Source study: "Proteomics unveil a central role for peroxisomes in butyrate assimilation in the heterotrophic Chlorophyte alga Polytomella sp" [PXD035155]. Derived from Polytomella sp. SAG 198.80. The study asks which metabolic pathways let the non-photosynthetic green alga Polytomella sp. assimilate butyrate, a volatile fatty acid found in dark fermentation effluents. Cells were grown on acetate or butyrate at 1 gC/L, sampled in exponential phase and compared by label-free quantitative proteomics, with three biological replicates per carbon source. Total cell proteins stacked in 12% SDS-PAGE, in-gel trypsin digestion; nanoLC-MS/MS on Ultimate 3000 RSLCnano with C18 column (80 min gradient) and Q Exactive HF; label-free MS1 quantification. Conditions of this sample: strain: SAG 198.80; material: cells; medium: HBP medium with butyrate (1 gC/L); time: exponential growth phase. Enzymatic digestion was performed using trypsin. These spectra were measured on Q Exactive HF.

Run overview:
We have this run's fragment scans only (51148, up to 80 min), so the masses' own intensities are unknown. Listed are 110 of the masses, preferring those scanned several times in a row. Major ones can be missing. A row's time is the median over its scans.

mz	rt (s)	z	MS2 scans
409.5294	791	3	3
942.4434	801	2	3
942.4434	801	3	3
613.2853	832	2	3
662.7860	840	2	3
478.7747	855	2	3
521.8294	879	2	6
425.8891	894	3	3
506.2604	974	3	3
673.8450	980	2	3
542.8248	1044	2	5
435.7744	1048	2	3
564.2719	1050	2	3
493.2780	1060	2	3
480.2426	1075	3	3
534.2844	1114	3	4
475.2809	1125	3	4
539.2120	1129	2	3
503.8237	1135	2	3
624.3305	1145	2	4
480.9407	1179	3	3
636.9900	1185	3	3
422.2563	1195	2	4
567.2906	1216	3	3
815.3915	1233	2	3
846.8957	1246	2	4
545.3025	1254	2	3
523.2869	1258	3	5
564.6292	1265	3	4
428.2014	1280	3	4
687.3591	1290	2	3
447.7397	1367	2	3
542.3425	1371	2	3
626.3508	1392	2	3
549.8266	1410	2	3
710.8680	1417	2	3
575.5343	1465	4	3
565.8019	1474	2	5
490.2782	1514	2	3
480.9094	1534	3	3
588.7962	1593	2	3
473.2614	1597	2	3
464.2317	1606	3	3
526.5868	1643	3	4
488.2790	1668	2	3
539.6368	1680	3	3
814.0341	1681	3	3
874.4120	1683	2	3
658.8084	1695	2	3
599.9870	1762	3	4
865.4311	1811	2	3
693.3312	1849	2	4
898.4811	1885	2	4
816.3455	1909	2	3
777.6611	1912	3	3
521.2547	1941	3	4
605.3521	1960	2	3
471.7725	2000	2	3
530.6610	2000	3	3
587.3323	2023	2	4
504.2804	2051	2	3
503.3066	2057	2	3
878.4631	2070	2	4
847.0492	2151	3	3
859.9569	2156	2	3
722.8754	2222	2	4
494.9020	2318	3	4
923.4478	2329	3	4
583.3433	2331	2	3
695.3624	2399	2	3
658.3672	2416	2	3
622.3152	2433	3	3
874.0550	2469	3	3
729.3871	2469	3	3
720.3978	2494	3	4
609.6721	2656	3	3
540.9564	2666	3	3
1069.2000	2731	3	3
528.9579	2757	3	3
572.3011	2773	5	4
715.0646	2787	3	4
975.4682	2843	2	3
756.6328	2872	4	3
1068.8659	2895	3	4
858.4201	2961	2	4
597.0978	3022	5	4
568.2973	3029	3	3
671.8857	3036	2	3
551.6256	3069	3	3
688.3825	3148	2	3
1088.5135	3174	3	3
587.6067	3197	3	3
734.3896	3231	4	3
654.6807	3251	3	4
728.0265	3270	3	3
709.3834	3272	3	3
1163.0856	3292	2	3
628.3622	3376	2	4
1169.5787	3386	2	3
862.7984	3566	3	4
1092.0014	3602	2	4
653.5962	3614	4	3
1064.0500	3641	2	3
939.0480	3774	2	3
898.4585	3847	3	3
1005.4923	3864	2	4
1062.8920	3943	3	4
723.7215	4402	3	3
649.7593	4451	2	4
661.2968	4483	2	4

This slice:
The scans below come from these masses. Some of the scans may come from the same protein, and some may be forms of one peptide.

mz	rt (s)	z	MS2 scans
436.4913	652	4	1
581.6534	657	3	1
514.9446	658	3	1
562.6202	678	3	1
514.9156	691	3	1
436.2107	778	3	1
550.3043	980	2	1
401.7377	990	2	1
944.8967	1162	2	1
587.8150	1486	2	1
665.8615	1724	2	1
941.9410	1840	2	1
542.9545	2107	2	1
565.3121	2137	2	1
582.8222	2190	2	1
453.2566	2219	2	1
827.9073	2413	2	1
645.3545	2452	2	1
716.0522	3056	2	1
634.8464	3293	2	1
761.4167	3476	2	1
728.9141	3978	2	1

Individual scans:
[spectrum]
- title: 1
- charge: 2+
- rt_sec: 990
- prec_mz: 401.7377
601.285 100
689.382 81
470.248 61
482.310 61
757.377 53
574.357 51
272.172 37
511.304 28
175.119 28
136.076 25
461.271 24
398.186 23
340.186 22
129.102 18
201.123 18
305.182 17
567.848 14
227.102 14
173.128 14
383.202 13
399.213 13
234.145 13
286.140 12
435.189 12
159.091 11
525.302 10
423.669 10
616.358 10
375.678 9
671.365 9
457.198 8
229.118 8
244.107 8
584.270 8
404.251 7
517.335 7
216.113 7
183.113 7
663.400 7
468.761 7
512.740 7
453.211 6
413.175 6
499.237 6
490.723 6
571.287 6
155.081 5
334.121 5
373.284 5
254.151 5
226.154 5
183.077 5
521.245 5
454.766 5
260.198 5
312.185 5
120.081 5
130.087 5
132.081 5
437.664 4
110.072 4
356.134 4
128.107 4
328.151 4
Assignment: LDLGVASK
Match probability: 98%
Ions assigned: 234.145 y2, 305.182 y3, 404.251 y4, 461.271 y5, 574.357 y6, 689.382 y7, 229.118 b2, 129.102 y1-H2O, 130.087 y1-NH3, 201.123 a2, 286.140 int DLG

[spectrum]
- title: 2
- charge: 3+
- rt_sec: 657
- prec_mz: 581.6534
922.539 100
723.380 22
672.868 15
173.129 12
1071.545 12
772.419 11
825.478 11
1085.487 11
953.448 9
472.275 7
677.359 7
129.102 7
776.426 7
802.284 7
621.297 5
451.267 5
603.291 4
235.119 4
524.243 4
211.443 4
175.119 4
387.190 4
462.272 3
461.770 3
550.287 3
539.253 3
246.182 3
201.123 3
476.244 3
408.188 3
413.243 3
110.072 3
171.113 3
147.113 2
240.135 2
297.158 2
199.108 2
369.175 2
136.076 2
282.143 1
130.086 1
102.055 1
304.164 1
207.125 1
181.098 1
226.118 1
Assignment: TVPTTSPHPPQKPEVK
Match probability: 99%
Ions assigned: 147.113 y1, 246.182 y2, 472.275 y4, 825.478 y7, 413.243 y7 2+, 922.539 y8, 461.770 y8 2+, 672.868 y12 2+, 723.380 y13 2+, 201.123 b2, 129.102 y1-H2O, 130.086 y1-NH3, 173.129 a2, 171.113 int PT-CO, 181.098 int PT-H2O, 199.108 int PT, 207.125 int PH-CO, 226.118 int PQ, 235.119 int PH, 387.190 int PTTS, 451.267 int PPQK, 621.297 int PTTSPH, 677.359 int PPQKPE, 102.055 Imm-E, 110.072 Imm-H, 462.272 y8 2+ 13C

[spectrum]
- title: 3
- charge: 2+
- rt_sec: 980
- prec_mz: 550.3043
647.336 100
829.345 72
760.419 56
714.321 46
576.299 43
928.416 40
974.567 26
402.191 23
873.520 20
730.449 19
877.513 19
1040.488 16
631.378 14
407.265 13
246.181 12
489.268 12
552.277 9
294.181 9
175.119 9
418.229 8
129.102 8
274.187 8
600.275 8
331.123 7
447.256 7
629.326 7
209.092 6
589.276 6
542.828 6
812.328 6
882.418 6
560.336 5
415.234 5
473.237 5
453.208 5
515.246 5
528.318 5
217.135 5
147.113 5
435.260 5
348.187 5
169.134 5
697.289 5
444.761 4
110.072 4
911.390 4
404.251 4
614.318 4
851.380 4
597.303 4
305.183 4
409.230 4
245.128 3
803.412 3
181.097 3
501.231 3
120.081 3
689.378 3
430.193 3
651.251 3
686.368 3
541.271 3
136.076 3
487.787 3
Assignment: EPIIASAGDVK
Match probability: 99%
Ions assigned: 147.113 y1, 246.181 y2, 418.229 y4, 489.268 y5, 576.299 y6, 647.336 y7, 760.419 y8, 129.102 y1-H2O, 629.326 y7-H2O, 209.092 b2-H2O, 435.260 b4-H2O, 331.123 int SAGD

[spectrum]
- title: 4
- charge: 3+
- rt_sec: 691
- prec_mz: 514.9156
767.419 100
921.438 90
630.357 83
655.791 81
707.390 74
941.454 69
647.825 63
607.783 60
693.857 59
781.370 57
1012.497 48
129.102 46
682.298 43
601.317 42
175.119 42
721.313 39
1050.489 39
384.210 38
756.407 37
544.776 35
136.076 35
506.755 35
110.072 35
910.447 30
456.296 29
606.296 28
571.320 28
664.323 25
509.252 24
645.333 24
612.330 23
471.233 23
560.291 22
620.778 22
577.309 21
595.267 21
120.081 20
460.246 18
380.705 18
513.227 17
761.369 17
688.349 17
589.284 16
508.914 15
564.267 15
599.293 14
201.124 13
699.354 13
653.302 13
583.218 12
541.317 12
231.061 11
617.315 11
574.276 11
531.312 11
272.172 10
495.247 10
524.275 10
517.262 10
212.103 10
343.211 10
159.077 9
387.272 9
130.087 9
Assignment: QTVSDAC[+71.0371]HDQLVR
Match probability: 90%
Ions assigned: 175.119 y1, 387.272 y3, 630.357 y5, 767.419 y6, 384.210 y6 2+, 941.454 y7, 471.233 y7 2+, 1012.497 y8, 506.755 y8 2+, 564.267 y9 2+, 607.783 y10 2+, 212.103 b2-H2O, 513.227 b5-H2O, 508.914 precursor-H2O 3+, 110.072 Imm-H, 509.252 precursor-H2O 3+ 13C

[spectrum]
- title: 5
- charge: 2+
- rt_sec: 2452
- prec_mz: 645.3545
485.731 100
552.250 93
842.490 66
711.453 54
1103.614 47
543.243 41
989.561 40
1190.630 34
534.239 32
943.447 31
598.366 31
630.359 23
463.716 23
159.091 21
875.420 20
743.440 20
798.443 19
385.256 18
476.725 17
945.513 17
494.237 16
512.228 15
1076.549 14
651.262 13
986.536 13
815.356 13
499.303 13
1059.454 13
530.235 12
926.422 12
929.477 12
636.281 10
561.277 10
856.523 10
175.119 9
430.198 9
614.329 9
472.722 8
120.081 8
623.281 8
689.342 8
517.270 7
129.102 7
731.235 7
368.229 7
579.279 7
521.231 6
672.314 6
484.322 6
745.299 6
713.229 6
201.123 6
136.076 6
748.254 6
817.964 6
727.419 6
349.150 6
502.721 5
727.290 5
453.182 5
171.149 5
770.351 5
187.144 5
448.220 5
Assignment: VSNFMLNVPLR
Match probability: 99%
Ions assigned: 175.119 y1, 385.256 y3, 484.322 y4, 598.366 y5, 711.453 y6, 842.490 y7, 989.561 y8, 1103.614 y9, 1190.630 y10, 448.220 b4, 368.229 y3-NH3, 349.150 int SNF, 120.081 Imm-F

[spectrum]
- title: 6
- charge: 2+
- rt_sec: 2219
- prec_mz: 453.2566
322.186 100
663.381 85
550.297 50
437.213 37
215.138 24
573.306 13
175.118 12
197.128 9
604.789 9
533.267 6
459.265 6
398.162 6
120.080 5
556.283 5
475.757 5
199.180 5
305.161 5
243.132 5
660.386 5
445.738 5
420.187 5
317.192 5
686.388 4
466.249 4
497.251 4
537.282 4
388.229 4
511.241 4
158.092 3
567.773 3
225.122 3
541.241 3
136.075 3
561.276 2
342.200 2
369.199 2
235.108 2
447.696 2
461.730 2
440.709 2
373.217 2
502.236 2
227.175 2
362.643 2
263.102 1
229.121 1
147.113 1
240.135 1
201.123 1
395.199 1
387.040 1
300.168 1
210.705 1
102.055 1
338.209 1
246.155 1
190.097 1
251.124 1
Assignment: EILLDFR
Match probability: 99%
Ions assigned: 175.118 y1, 322.186 y2, 437.213 y3, 550.297 y4, 663.381 y5, 243.132 b2, 158.092 y1-NH3, 305.161 y2-NH3, 420.187 y3-NH3, 533.267 y4-NH3, 225.122 b2-H2O, 338.209 b3-H2O, 102.055 a1, 215.138 a2, 199.180 int IL-CO, 227.175 int IL, 235.108 int DF-CO, 263.102 int DF, 342.200 int LLD, 120.080 Imm-F

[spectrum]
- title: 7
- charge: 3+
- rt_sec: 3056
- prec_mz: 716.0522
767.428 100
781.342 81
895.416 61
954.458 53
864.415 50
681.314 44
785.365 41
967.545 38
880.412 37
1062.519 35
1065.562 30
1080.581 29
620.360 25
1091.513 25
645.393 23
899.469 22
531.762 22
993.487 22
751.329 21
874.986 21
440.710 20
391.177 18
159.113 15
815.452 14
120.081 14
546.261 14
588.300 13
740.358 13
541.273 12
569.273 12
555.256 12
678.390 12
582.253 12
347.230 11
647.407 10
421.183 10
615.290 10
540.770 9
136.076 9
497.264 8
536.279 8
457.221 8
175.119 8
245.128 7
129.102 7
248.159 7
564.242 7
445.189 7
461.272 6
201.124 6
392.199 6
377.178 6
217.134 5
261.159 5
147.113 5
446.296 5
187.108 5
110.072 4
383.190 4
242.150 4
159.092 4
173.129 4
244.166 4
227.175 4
Assignment: SVPDARDPEVLSLFSSVVTK
Match probability: 90%
Ions assigned: 147.113 y1, 248.159 y2, 347.230 y3, 446.296 y4, 620.360 y6, 767.428 y7, 967.545 y9, 187.108 b2, 129.102 y1-H2O, 159.113 a2, 120.081 Imm-F

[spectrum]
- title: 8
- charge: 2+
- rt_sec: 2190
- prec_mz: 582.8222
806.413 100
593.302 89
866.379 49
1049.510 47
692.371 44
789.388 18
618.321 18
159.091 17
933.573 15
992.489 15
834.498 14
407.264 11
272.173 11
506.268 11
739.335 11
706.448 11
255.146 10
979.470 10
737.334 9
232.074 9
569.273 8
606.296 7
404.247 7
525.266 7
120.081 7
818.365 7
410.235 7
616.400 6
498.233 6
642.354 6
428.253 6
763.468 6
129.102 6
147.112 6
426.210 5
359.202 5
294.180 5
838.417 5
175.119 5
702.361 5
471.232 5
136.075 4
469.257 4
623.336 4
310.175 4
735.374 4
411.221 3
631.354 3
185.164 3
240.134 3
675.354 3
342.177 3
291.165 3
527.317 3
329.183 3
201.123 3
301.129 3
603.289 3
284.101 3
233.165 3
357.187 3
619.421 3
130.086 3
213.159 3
Assignment: AC[+57.0215]VQSLVLFK
Match probability: 90%
Ions assigned: 147.112 y1, 294.180 y2, 407.264 y3, 619.421 y5, 706.448 y6, 834.498 y7, 933.573 y8, 232.074 b2, 129.102 y1-H2O, 130.086 y1-NH3, 120.081 Imm-F
Apparently also in the isolation window: LGWNVSFSPR (2+), giving 175.119 y1, 359.202 y3, 471.232 b4, 506.268 y4, 593.302 y5, 692.371 y6, 806.413 y7, 992.489 y8, 1049.510 y9

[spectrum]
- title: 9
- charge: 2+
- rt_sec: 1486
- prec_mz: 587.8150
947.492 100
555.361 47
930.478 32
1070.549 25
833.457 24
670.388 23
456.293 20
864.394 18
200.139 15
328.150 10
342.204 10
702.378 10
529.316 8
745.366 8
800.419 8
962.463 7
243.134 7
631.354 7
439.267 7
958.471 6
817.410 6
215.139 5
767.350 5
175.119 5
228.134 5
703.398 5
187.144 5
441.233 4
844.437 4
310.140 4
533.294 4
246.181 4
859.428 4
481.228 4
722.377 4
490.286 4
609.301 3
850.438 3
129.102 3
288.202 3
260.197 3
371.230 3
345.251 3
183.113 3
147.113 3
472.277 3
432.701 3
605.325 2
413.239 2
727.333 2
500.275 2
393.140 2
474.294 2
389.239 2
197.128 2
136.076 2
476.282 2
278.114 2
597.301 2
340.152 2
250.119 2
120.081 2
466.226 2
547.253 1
Assignment: NINYDVPLAR
Match probability: 99%
Ions assigned: 175.119 y1, 456.293 y4, 555.361 y5, 670.388 y6, 833.457 y7, 947.492 y8, 228.134 b2, 439.267 y4-NH3, 200.139 a2, 197.128 int VP, 250.119 int NY-CO, 278.114 int NY, 393.140 int NYD, 136.076 Imm-Y

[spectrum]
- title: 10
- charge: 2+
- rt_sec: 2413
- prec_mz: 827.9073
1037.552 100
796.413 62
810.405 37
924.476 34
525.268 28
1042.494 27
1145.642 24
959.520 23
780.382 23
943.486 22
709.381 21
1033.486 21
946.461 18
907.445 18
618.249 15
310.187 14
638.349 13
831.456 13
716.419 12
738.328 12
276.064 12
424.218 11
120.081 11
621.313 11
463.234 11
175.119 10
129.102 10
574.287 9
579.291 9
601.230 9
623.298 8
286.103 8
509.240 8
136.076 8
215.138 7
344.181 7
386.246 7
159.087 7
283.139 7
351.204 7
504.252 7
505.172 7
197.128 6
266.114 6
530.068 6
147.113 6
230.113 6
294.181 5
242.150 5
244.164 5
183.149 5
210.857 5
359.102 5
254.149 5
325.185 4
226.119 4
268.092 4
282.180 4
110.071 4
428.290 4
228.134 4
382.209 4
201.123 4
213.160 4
Assignment: DC[+57.0215]TQLLQSALTNYK
Match probability: 99%
Ions assigned: 147.113 y1, 424.218 y3, 525.268 y4, 638.349 y5, 709.381 y6, 796.413 y7, 924.476 y8, 1037.552 y9, 276.064 b2, 505.172 b4, 618.249 b5, 129.102 y1-H2O, 621.313 y5-NH3, 907.445 y8-NH3, 359.102 b3-H2O, 601.230 b5-NH3, 197.128 int LT-H2O, 215.138 int LT, 230.113 int TQ, 242.150 int QL, 136.076 Imm-Y

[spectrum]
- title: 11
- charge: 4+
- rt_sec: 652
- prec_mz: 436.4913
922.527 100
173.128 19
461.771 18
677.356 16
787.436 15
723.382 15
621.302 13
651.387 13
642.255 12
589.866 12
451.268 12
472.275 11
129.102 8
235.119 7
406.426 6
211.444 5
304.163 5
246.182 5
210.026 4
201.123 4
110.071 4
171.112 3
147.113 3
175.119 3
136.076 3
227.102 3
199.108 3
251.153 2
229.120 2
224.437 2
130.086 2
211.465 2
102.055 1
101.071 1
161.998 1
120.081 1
Same neutral mass as scan 2, at another charge and at about the same time. Recurring here: scan 2's b2, y1, y2, y4, y8, y8 2+ and y13 2+.
Assignment: TVPTTSPHPPQKPEVK
Match probability: 90%
Ions assigned: 147.113 y1, 246.182 y2, 472.275 y4, 922.527 y8, 461.771 y8 2+, 723.382 y13 2+, 201.123 b2, 129.102 y1-H2O, 130.086 y1-NH3, 173.128 a2, 171.112 int PT-CO, 199.108 int PT, 227.102 int PE, 229.120 int EV, 235.119 int PH, 451.268 int PPQK, 621.302 int PTTSPH, 677.356 int PPQKPE, 101.071 Imm-Q, 102.055 Imm-E, 110.071 Imm-H

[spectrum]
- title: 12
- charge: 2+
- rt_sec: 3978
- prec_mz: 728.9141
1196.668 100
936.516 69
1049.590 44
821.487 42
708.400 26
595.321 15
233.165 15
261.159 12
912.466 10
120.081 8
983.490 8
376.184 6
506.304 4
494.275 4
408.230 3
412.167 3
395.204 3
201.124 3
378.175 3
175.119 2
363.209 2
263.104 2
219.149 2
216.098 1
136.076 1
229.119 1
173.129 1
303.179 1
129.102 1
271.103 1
Assignment: FLFLDLLTVYGR
Match probability: 99%
Ions assigned: 175.119 y1, 395.204 y3, 494.275 y4, 595.321 y5, 708.400 y6, 821.487 y7, 936.516 y8, 1049.590 y9, 1196.668 y10, 261.159 b2, 408.230 b3, 378.175 y3-NH3, 233.165 a2, 173.129 int TV-CO, 201.124 int TV, 229.119 int LD, 376.184 int FLD, 120.081 Imm-F, 136.076 Imm-Y

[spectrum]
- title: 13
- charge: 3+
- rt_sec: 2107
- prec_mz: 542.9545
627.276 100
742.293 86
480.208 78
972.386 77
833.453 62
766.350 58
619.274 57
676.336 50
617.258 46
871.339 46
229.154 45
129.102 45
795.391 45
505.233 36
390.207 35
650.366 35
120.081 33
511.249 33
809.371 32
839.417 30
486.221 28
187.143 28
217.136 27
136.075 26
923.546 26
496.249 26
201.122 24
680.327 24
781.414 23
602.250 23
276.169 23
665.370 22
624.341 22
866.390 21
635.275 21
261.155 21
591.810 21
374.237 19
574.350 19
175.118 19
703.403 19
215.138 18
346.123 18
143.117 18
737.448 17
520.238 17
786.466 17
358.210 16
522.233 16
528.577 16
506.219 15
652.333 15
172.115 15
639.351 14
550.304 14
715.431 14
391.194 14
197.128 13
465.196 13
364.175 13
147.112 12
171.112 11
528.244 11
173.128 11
Assignment: MLSLHDNLETVLNK
Match probability: 80%
Also possible: another sequence or form, 20%
Ions assigned: 147.112 y1, 261.155 y2, 374.237 y3, 574.350 y5, 703.403 y6, 591.810 y10 2+, 129.102 y1-H2O, 639.351 y11-H2O 2+, 217.136 a2

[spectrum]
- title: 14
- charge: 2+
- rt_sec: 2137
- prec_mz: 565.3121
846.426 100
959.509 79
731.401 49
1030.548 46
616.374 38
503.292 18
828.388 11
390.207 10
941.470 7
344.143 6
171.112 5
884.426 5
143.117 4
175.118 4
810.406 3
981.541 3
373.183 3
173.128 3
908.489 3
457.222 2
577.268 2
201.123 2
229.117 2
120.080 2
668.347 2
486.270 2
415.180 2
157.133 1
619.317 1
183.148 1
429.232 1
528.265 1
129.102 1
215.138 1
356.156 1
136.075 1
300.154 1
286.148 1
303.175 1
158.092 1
Assignment: VALDDLLSQR
Match probability: 99%
Ions assigned: 175.118 y1, 303.175 y2, 390.207 y3, 503.292 y4, 616.374 y5, 731.401 y6, 846.426 y7, 959.509 y8, 1030.548 y9, 171.112 b2, 158.092 y1-NH3, 286.148 y2-NH3, 373.183 y3-NH3, 486.270 y4-NH3, 143.117 a2, 173.128 int LS-CO, 201.123 int LS, 229.117 int LD, 300.154 int ALD, 344.143 int LDD, 415.180 int ALDD, 429.232 int DLLS

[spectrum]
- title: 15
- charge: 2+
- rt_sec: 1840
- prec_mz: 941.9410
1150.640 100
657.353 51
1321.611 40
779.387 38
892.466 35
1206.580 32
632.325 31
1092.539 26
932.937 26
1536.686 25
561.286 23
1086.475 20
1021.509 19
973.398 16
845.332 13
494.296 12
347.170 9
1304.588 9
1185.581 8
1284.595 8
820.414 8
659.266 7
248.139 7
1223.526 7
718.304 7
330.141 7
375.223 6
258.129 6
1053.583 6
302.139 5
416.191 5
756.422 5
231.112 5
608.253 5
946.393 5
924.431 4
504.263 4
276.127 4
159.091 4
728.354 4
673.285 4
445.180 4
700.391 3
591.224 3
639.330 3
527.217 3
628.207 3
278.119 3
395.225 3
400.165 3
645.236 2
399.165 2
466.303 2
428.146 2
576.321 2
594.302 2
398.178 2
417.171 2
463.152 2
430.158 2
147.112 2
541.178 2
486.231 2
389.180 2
Assignment: QFASQDNAELFAGEVEK
Match probability: 99%
Ions assigned: 147.112 y1, 375.223 y3, 504.263 y4, 561.286 y5, 632.325 y6, 779.387 y7, 892.466 y8, 1021.509 y9, 1092.539 y10, 1206.580 y11, 1321.611 y12, 1536.686 y14, 276.127 b2, 347.170 b3, 258.129 b2-H2O, 330.141 b3-NH3, 416.191 b4-H2O, 417.171 b4-NH3, 659.266 b6-H2O, 845.332 b8-NH3, 973.398 b9-H2O, 1086.475 b10-H2O, 1304.588 b12-H2O, 248.139 a2, 932.937 precursor-H2O 2+

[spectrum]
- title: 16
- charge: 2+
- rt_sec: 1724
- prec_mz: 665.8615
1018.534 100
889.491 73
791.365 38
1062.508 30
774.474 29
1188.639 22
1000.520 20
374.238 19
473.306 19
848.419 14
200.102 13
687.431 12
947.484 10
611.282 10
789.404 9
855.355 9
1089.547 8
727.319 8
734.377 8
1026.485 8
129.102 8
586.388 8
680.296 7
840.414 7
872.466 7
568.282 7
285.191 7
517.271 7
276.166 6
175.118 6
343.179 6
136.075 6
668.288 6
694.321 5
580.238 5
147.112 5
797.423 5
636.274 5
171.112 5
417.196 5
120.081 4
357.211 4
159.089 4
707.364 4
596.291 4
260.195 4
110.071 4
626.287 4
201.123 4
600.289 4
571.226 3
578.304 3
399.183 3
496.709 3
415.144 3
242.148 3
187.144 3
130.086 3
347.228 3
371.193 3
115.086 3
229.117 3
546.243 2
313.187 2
Assignment: AAGLEDSTLVNLK
Match probability: 99%
Ions assigned: 147.112 y1, 260.195 y2, 374.238 y3, 473.306 y4, 586.388 y5, 687.431 y6, 774.474 y7, 889.491 y8, 1018.534 y9, 1188.639 y11, 200.102 b3, 313.187 b4, 129.102 y1-H2O, 130.086 y1-NH3, 357.211 y3-NH3, 872.466 y8-NH3, 1000.520 y9-H2O, 727.319 b8-H2O, 840.414 b9-H2O, 115.086 a2, 285.191 a4, 171.112 int GL, 242.148 int AGL, 371.193 int AGLE, 417.196 int DSTL

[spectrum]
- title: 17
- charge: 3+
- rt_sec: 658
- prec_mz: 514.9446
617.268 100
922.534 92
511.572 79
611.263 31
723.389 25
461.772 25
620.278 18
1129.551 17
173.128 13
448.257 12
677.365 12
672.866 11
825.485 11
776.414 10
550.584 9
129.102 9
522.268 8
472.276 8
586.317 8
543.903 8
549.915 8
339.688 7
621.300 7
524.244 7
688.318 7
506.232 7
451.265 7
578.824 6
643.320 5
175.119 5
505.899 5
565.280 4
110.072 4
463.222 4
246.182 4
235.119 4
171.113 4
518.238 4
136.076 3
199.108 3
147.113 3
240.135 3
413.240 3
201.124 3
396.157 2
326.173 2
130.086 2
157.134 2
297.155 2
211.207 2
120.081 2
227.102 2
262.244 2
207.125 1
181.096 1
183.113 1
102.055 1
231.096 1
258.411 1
Against scan 11, this peptide measures about 200.12 Da lighter. The peaks in common include that scan's y1, y2, y4, y8, y8 2+ and y13 2+.
Assignment: PTTSPHPPQKPEVK
Match probability: 99%
Ions assigned: 147.113 y1, 246.182 y2, 472.276 y4, 825.485 y7, 413.240 y7 2+, 922.534 y8, 461.772 y8 2+, 578.824 y10 2+, 672.866 y12 2+, 723.389 y13 2+, 199.108 b2, 621.300 b6, 129.102 y1-H2O, 130.086 y1-NH3, 181.096 b2-H2O, 171.113 a2, 326.173 int PEV, 451.265 int PPQK, 677.365 int PPQKPE, 102.055 Imm-E, 110.072 Imm-H

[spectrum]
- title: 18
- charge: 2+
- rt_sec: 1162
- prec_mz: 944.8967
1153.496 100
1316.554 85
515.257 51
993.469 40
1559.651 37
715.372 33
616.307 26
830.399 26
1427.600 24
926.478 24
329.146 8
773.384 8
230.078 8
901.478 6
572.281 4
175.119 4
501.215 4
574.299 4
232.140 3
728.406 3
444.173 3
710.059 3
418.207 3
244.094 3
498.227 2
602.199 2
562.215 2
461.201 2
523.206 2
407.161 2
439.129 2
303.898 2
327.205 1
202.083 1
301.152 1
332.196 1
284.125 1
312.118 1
Assignment: NDVDQYC[+57.0215]YDVTPGEGR at M+1
Match probability: 99%
Ions assigned: 175.119 y1, 232.140 y2, 418.207 y4, 515.257 y5, 616.307 y6, 715.372 y7, 830.399 y8, 993.469 y9, 1153.496 y10, 1316.554 y11, 1559.651 y13, 230.078 b2, 329.146 b3, 444.173 b4, 498.227 y5-NH3, 1427.600 y12-NH3, 312.118 b3-NH3, 202.083 a2, 301.152 a3, 244.094 int DQ, 284.125 int PGE, 439.129 int C[+57.0215]YD

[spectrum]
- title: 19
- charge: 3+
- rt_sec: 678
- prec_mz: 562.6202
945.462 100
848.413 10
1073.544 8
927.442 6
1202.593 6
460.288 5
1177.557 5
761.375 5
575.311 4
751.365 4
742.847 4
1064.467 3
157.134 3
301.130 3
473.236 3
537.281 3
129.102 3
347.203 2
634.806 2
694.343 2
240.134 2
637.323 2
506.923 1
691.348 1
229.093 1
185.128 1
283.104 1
Assignment: ALNNAEKPSGEDITAR
Match probability: 99%
Ions assigned: 347.203 y3, 460.288 y4, 575.311 y5, 761.375 y7, 848.413 y8, 945.462 y9, 473.236 y9 2+, 1073.544 y10, 537.281 y10 2+, 1202.593 y11, 637.323 y12 2+, 694.343 y13 2+, 751.365 y14 2+, 185.128 b2, 927.442 y9-H2O, 742.847 y14-NH3 2+, 157.134 a2, 229.093 int NN

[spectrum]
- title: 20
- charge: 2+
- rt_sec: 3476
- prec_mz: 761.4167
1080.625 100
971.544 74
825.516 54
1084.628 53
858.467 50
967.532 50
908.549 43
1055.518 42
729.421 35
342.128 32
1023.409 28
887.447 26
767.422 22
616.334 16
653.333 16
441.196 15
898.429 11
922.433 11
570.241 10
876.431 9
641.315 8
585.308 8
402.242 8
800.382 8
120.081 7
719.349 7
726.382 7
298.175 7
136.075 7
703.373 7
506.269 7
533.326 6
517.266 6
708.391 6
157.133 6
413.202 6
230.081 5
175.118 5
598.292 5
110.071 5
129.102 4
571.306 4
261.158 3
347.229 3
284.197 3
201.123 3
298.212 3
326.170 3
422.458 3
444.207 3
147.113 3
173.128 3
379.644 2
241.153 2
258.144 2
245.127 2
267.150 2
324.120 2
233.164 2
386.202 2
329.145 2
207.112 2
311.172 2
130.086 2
Assignment: DPEVLSLFSSVVTK at M+1
Match probability: 99%
Ions assigned: 147.113 y1, 347.229 y3, 533.326 y5, 767.422 y7, 967.532 y9, 1080.625 y10, 342.128 b3, 441.196 b4, 641.315 b6, 129.102 y1-H2O, 130.086 y1-NH3, 324.120 b3-H2O, 413.202 a4, 326.170 int PEV, 120.081 Imm-F

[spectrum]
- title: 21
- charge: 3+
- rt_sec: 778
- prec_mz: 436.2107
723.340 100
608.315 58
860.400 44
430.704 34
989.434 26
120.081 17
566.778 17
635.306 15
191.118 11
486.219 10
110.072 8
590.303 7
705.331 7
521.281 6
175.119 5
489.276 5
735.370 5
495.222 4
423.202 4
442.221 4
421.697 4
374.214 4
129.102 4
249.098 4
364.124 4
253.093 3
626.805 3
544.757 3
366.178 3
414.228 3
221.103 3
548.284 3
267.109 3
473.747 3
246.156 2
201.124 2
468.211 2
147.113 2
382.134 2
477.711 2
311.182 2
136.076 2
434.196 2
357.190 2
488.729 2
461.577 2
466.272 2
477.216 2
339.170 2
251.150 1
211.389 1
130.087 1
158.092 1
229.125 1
Assignment: AFVEHDSFQAR
Match probability: 99%
Ions assigned: 175.119 y1, 246.156 y2, 374.214 y3, 521.281 y4, 608.315 y5, 723.340 y6, 860.400 y7, 430.704 y7 2+, 989.434 y8, 495.222 y8 2+, 544.757 y9 2+, 158.092 y1-NH3, 357.190 y3-NH3, 590.303 y5-H2O, 705.331 y6-H2O, 421.697 y7-H2O 2+, 486.219 y8-H2O 2+, 191.118 a2, 249.098 int EH-H2O, 253.093 int HD, 267.109 int EH, 364.124 int EHD-H2O, 366.178 int VEH, 382.134 int EHD, 110.072 Imm-H, 120.081 Imm-F

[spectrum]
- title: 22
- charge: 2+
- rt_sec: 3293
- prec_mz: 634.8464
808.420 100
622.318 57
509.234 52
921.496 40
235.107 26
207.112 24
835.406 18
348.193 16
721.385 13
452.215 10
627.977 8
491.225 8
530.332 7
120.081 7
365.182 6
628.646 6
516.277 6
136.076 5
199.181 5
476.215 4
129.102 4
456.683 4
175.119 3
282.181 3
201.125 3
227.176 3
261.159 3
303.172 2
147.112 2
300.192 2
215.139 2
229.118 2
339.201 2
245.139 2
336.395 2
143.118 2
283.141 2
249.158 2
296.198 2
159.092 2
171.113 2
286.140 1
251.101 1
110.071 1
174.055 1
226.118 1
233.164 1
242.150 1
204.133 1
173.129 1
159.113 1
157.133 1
Assignment: SFLISVLGSW[+31.9898]K
Match probability: 90%
Ions assigned: 147.112 y1, 365.182 y2, 452.215 y3, 509.234 y4, 622.318 y5, 721.385 y6, 808.420 y7, 921.496 y8, 235.107 b2, 348.193 b3, 129.102 y1-H2O, 491.225 y4-H2O, 207.112 a2, 143.118 int LG-CO, 171.113 int LG, 173.129 int IS-CO, 199.181 int LI-CO, 201.125 int IS, 227.176 int LI, 233.164 int FL-CO, 261.159 int FL, 282.181 int ISV-H2O, 300.192 int ISV, 476.215 int LGSW[+31.9898], 120.081 Imm-F, 159.092 Imm-W

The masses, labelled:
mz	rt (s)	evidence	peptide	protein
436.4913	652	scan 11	TVPTTSPHPPQKPEVK	Methionine synthase reductase (A0A7S0VE18)
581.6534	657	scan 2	TVPTTSPHPPQKPEVK	Methionine synthase reductase (A0A7S0VE18)
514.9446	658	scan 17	PTTSPHPPQKPEVK	Methionine synthase reductase (A0A7S0VE18)
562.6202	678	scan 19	ALNNAEKPSGEDITAR	VHS domain-containing protein (A0A7S0YBW1)
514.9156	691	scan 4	QTVSDAC[+71.0371]HDQLVR	Golgi apparatus protein 1 (A0A7S0YM23)
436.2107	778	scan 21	AFVEHDSFQAR	VHS domain-containing protein (A0A7S0YBW1)
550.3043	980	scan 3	EPIIASAGDVK	Golgi apparatus protein 1 (A0A7S0YM23)
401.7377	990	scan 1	LDLGVASK	Golgi apparatus protein 1 (A0A7S0YM23)
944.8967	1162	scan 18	NDVDQYC[+57.0215]YDVTPGEGR at M+1	Golgi apparatus protein 1 (A0A7S0YM23)
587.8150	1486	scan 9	NINYDVPLAR	Golgi apparatus protein 1 (A0A7S0YM23)
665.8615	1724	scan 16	AAGLEDSTLVNLK	Golgi apparatus protein 1 (A0A7S0YM23)
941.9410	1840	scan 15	QFASQDNAELFAGEVEK	Exportin-1 C-terminal domain-containing protein (A0A7S0UXQ6)
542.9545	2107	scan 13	MLSLHDNLETVLNK (uncertain)	VHS domain-containing protein (A0A7S0YBW1), if the peptide is right
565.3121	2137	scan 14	VALDDLLSQR	Golgi apparatus protein 1 (A0A7S0YM23)
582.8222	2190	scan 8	AC[+57.0215]VQSLVLFK	Golgi apparatus protein 1 (A0A7S0YM23)
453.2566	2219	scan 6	EILLDFR	Golgi apparatus protein 1 (A0A7S0YM23)
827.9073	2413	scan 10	DC[+57.0215]TQLLQSALTNYK	VHS domain-containing protein (A0A7S0YBW1)
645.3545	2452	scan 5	VSNFMLNVPLR	Golgi apparatus protein 1 (A0A7S0YM23)
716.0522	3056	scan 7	SVPDARDPEVLSLFSSVVTK	Exportin-1 C-terminal domain-containing protein (A0A7S0UXQ6)
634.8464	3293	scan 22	SFLISVLGSW[+31.9898]K	VHS domain-containing protein (A0A7S0YBW1)
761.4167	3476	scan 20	DPEVLSLFSSVVTK at M+1	Exportin-1 C-terminal domain-containing protein (A0A7S0UXQ6)
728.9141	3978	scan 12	FLFLDLLTVYGR	Exportin-1 C-terminal domain-containing protein (A0A7S0UXQ6)

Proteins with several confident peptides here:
- Scans 1, 3, 4, 5, 6, 8, 9, 14, 16 and 18: 10 peptides of Golgi apparatus protein 1 (PPAR00522_LOCUS16388, A0A7S0YM23, Polytomella parva). These scans cover residues 26-36, 92-101, 107-116, 162-168, 203-215, 271-291, 545-560, 653-660 and 840-852 of its 908 residues.
- Scans 2, 11 and 17: 2 peptides of Methionine synthase reductase (PPAR00522_LOCUS17161, A0A7S0VE18, Polytomella parva). These scans cover residues 276-291 of its 894 residues.
- Scans 7, 12, 15 and 20: 4 peptides of Exportin-1 C-terminal domain-containing protein (PPAR00522_LOCUS10699, A0A7S0UXQ6, Polytomella parva). These scans cover residues 74-85, 155-174 and 392-408 of its 438 residues.
- Scans 10, 19, 21 and 22: 4 peptides of VHS domain-containing protein (PPAR00522_LOCUS4431, A0A7S0YBW1, Polytomella parva). These scans cover residues 83-93, 123-133, 263-276 and 309-324 of its 383 residues. Scan 13 may belong here too.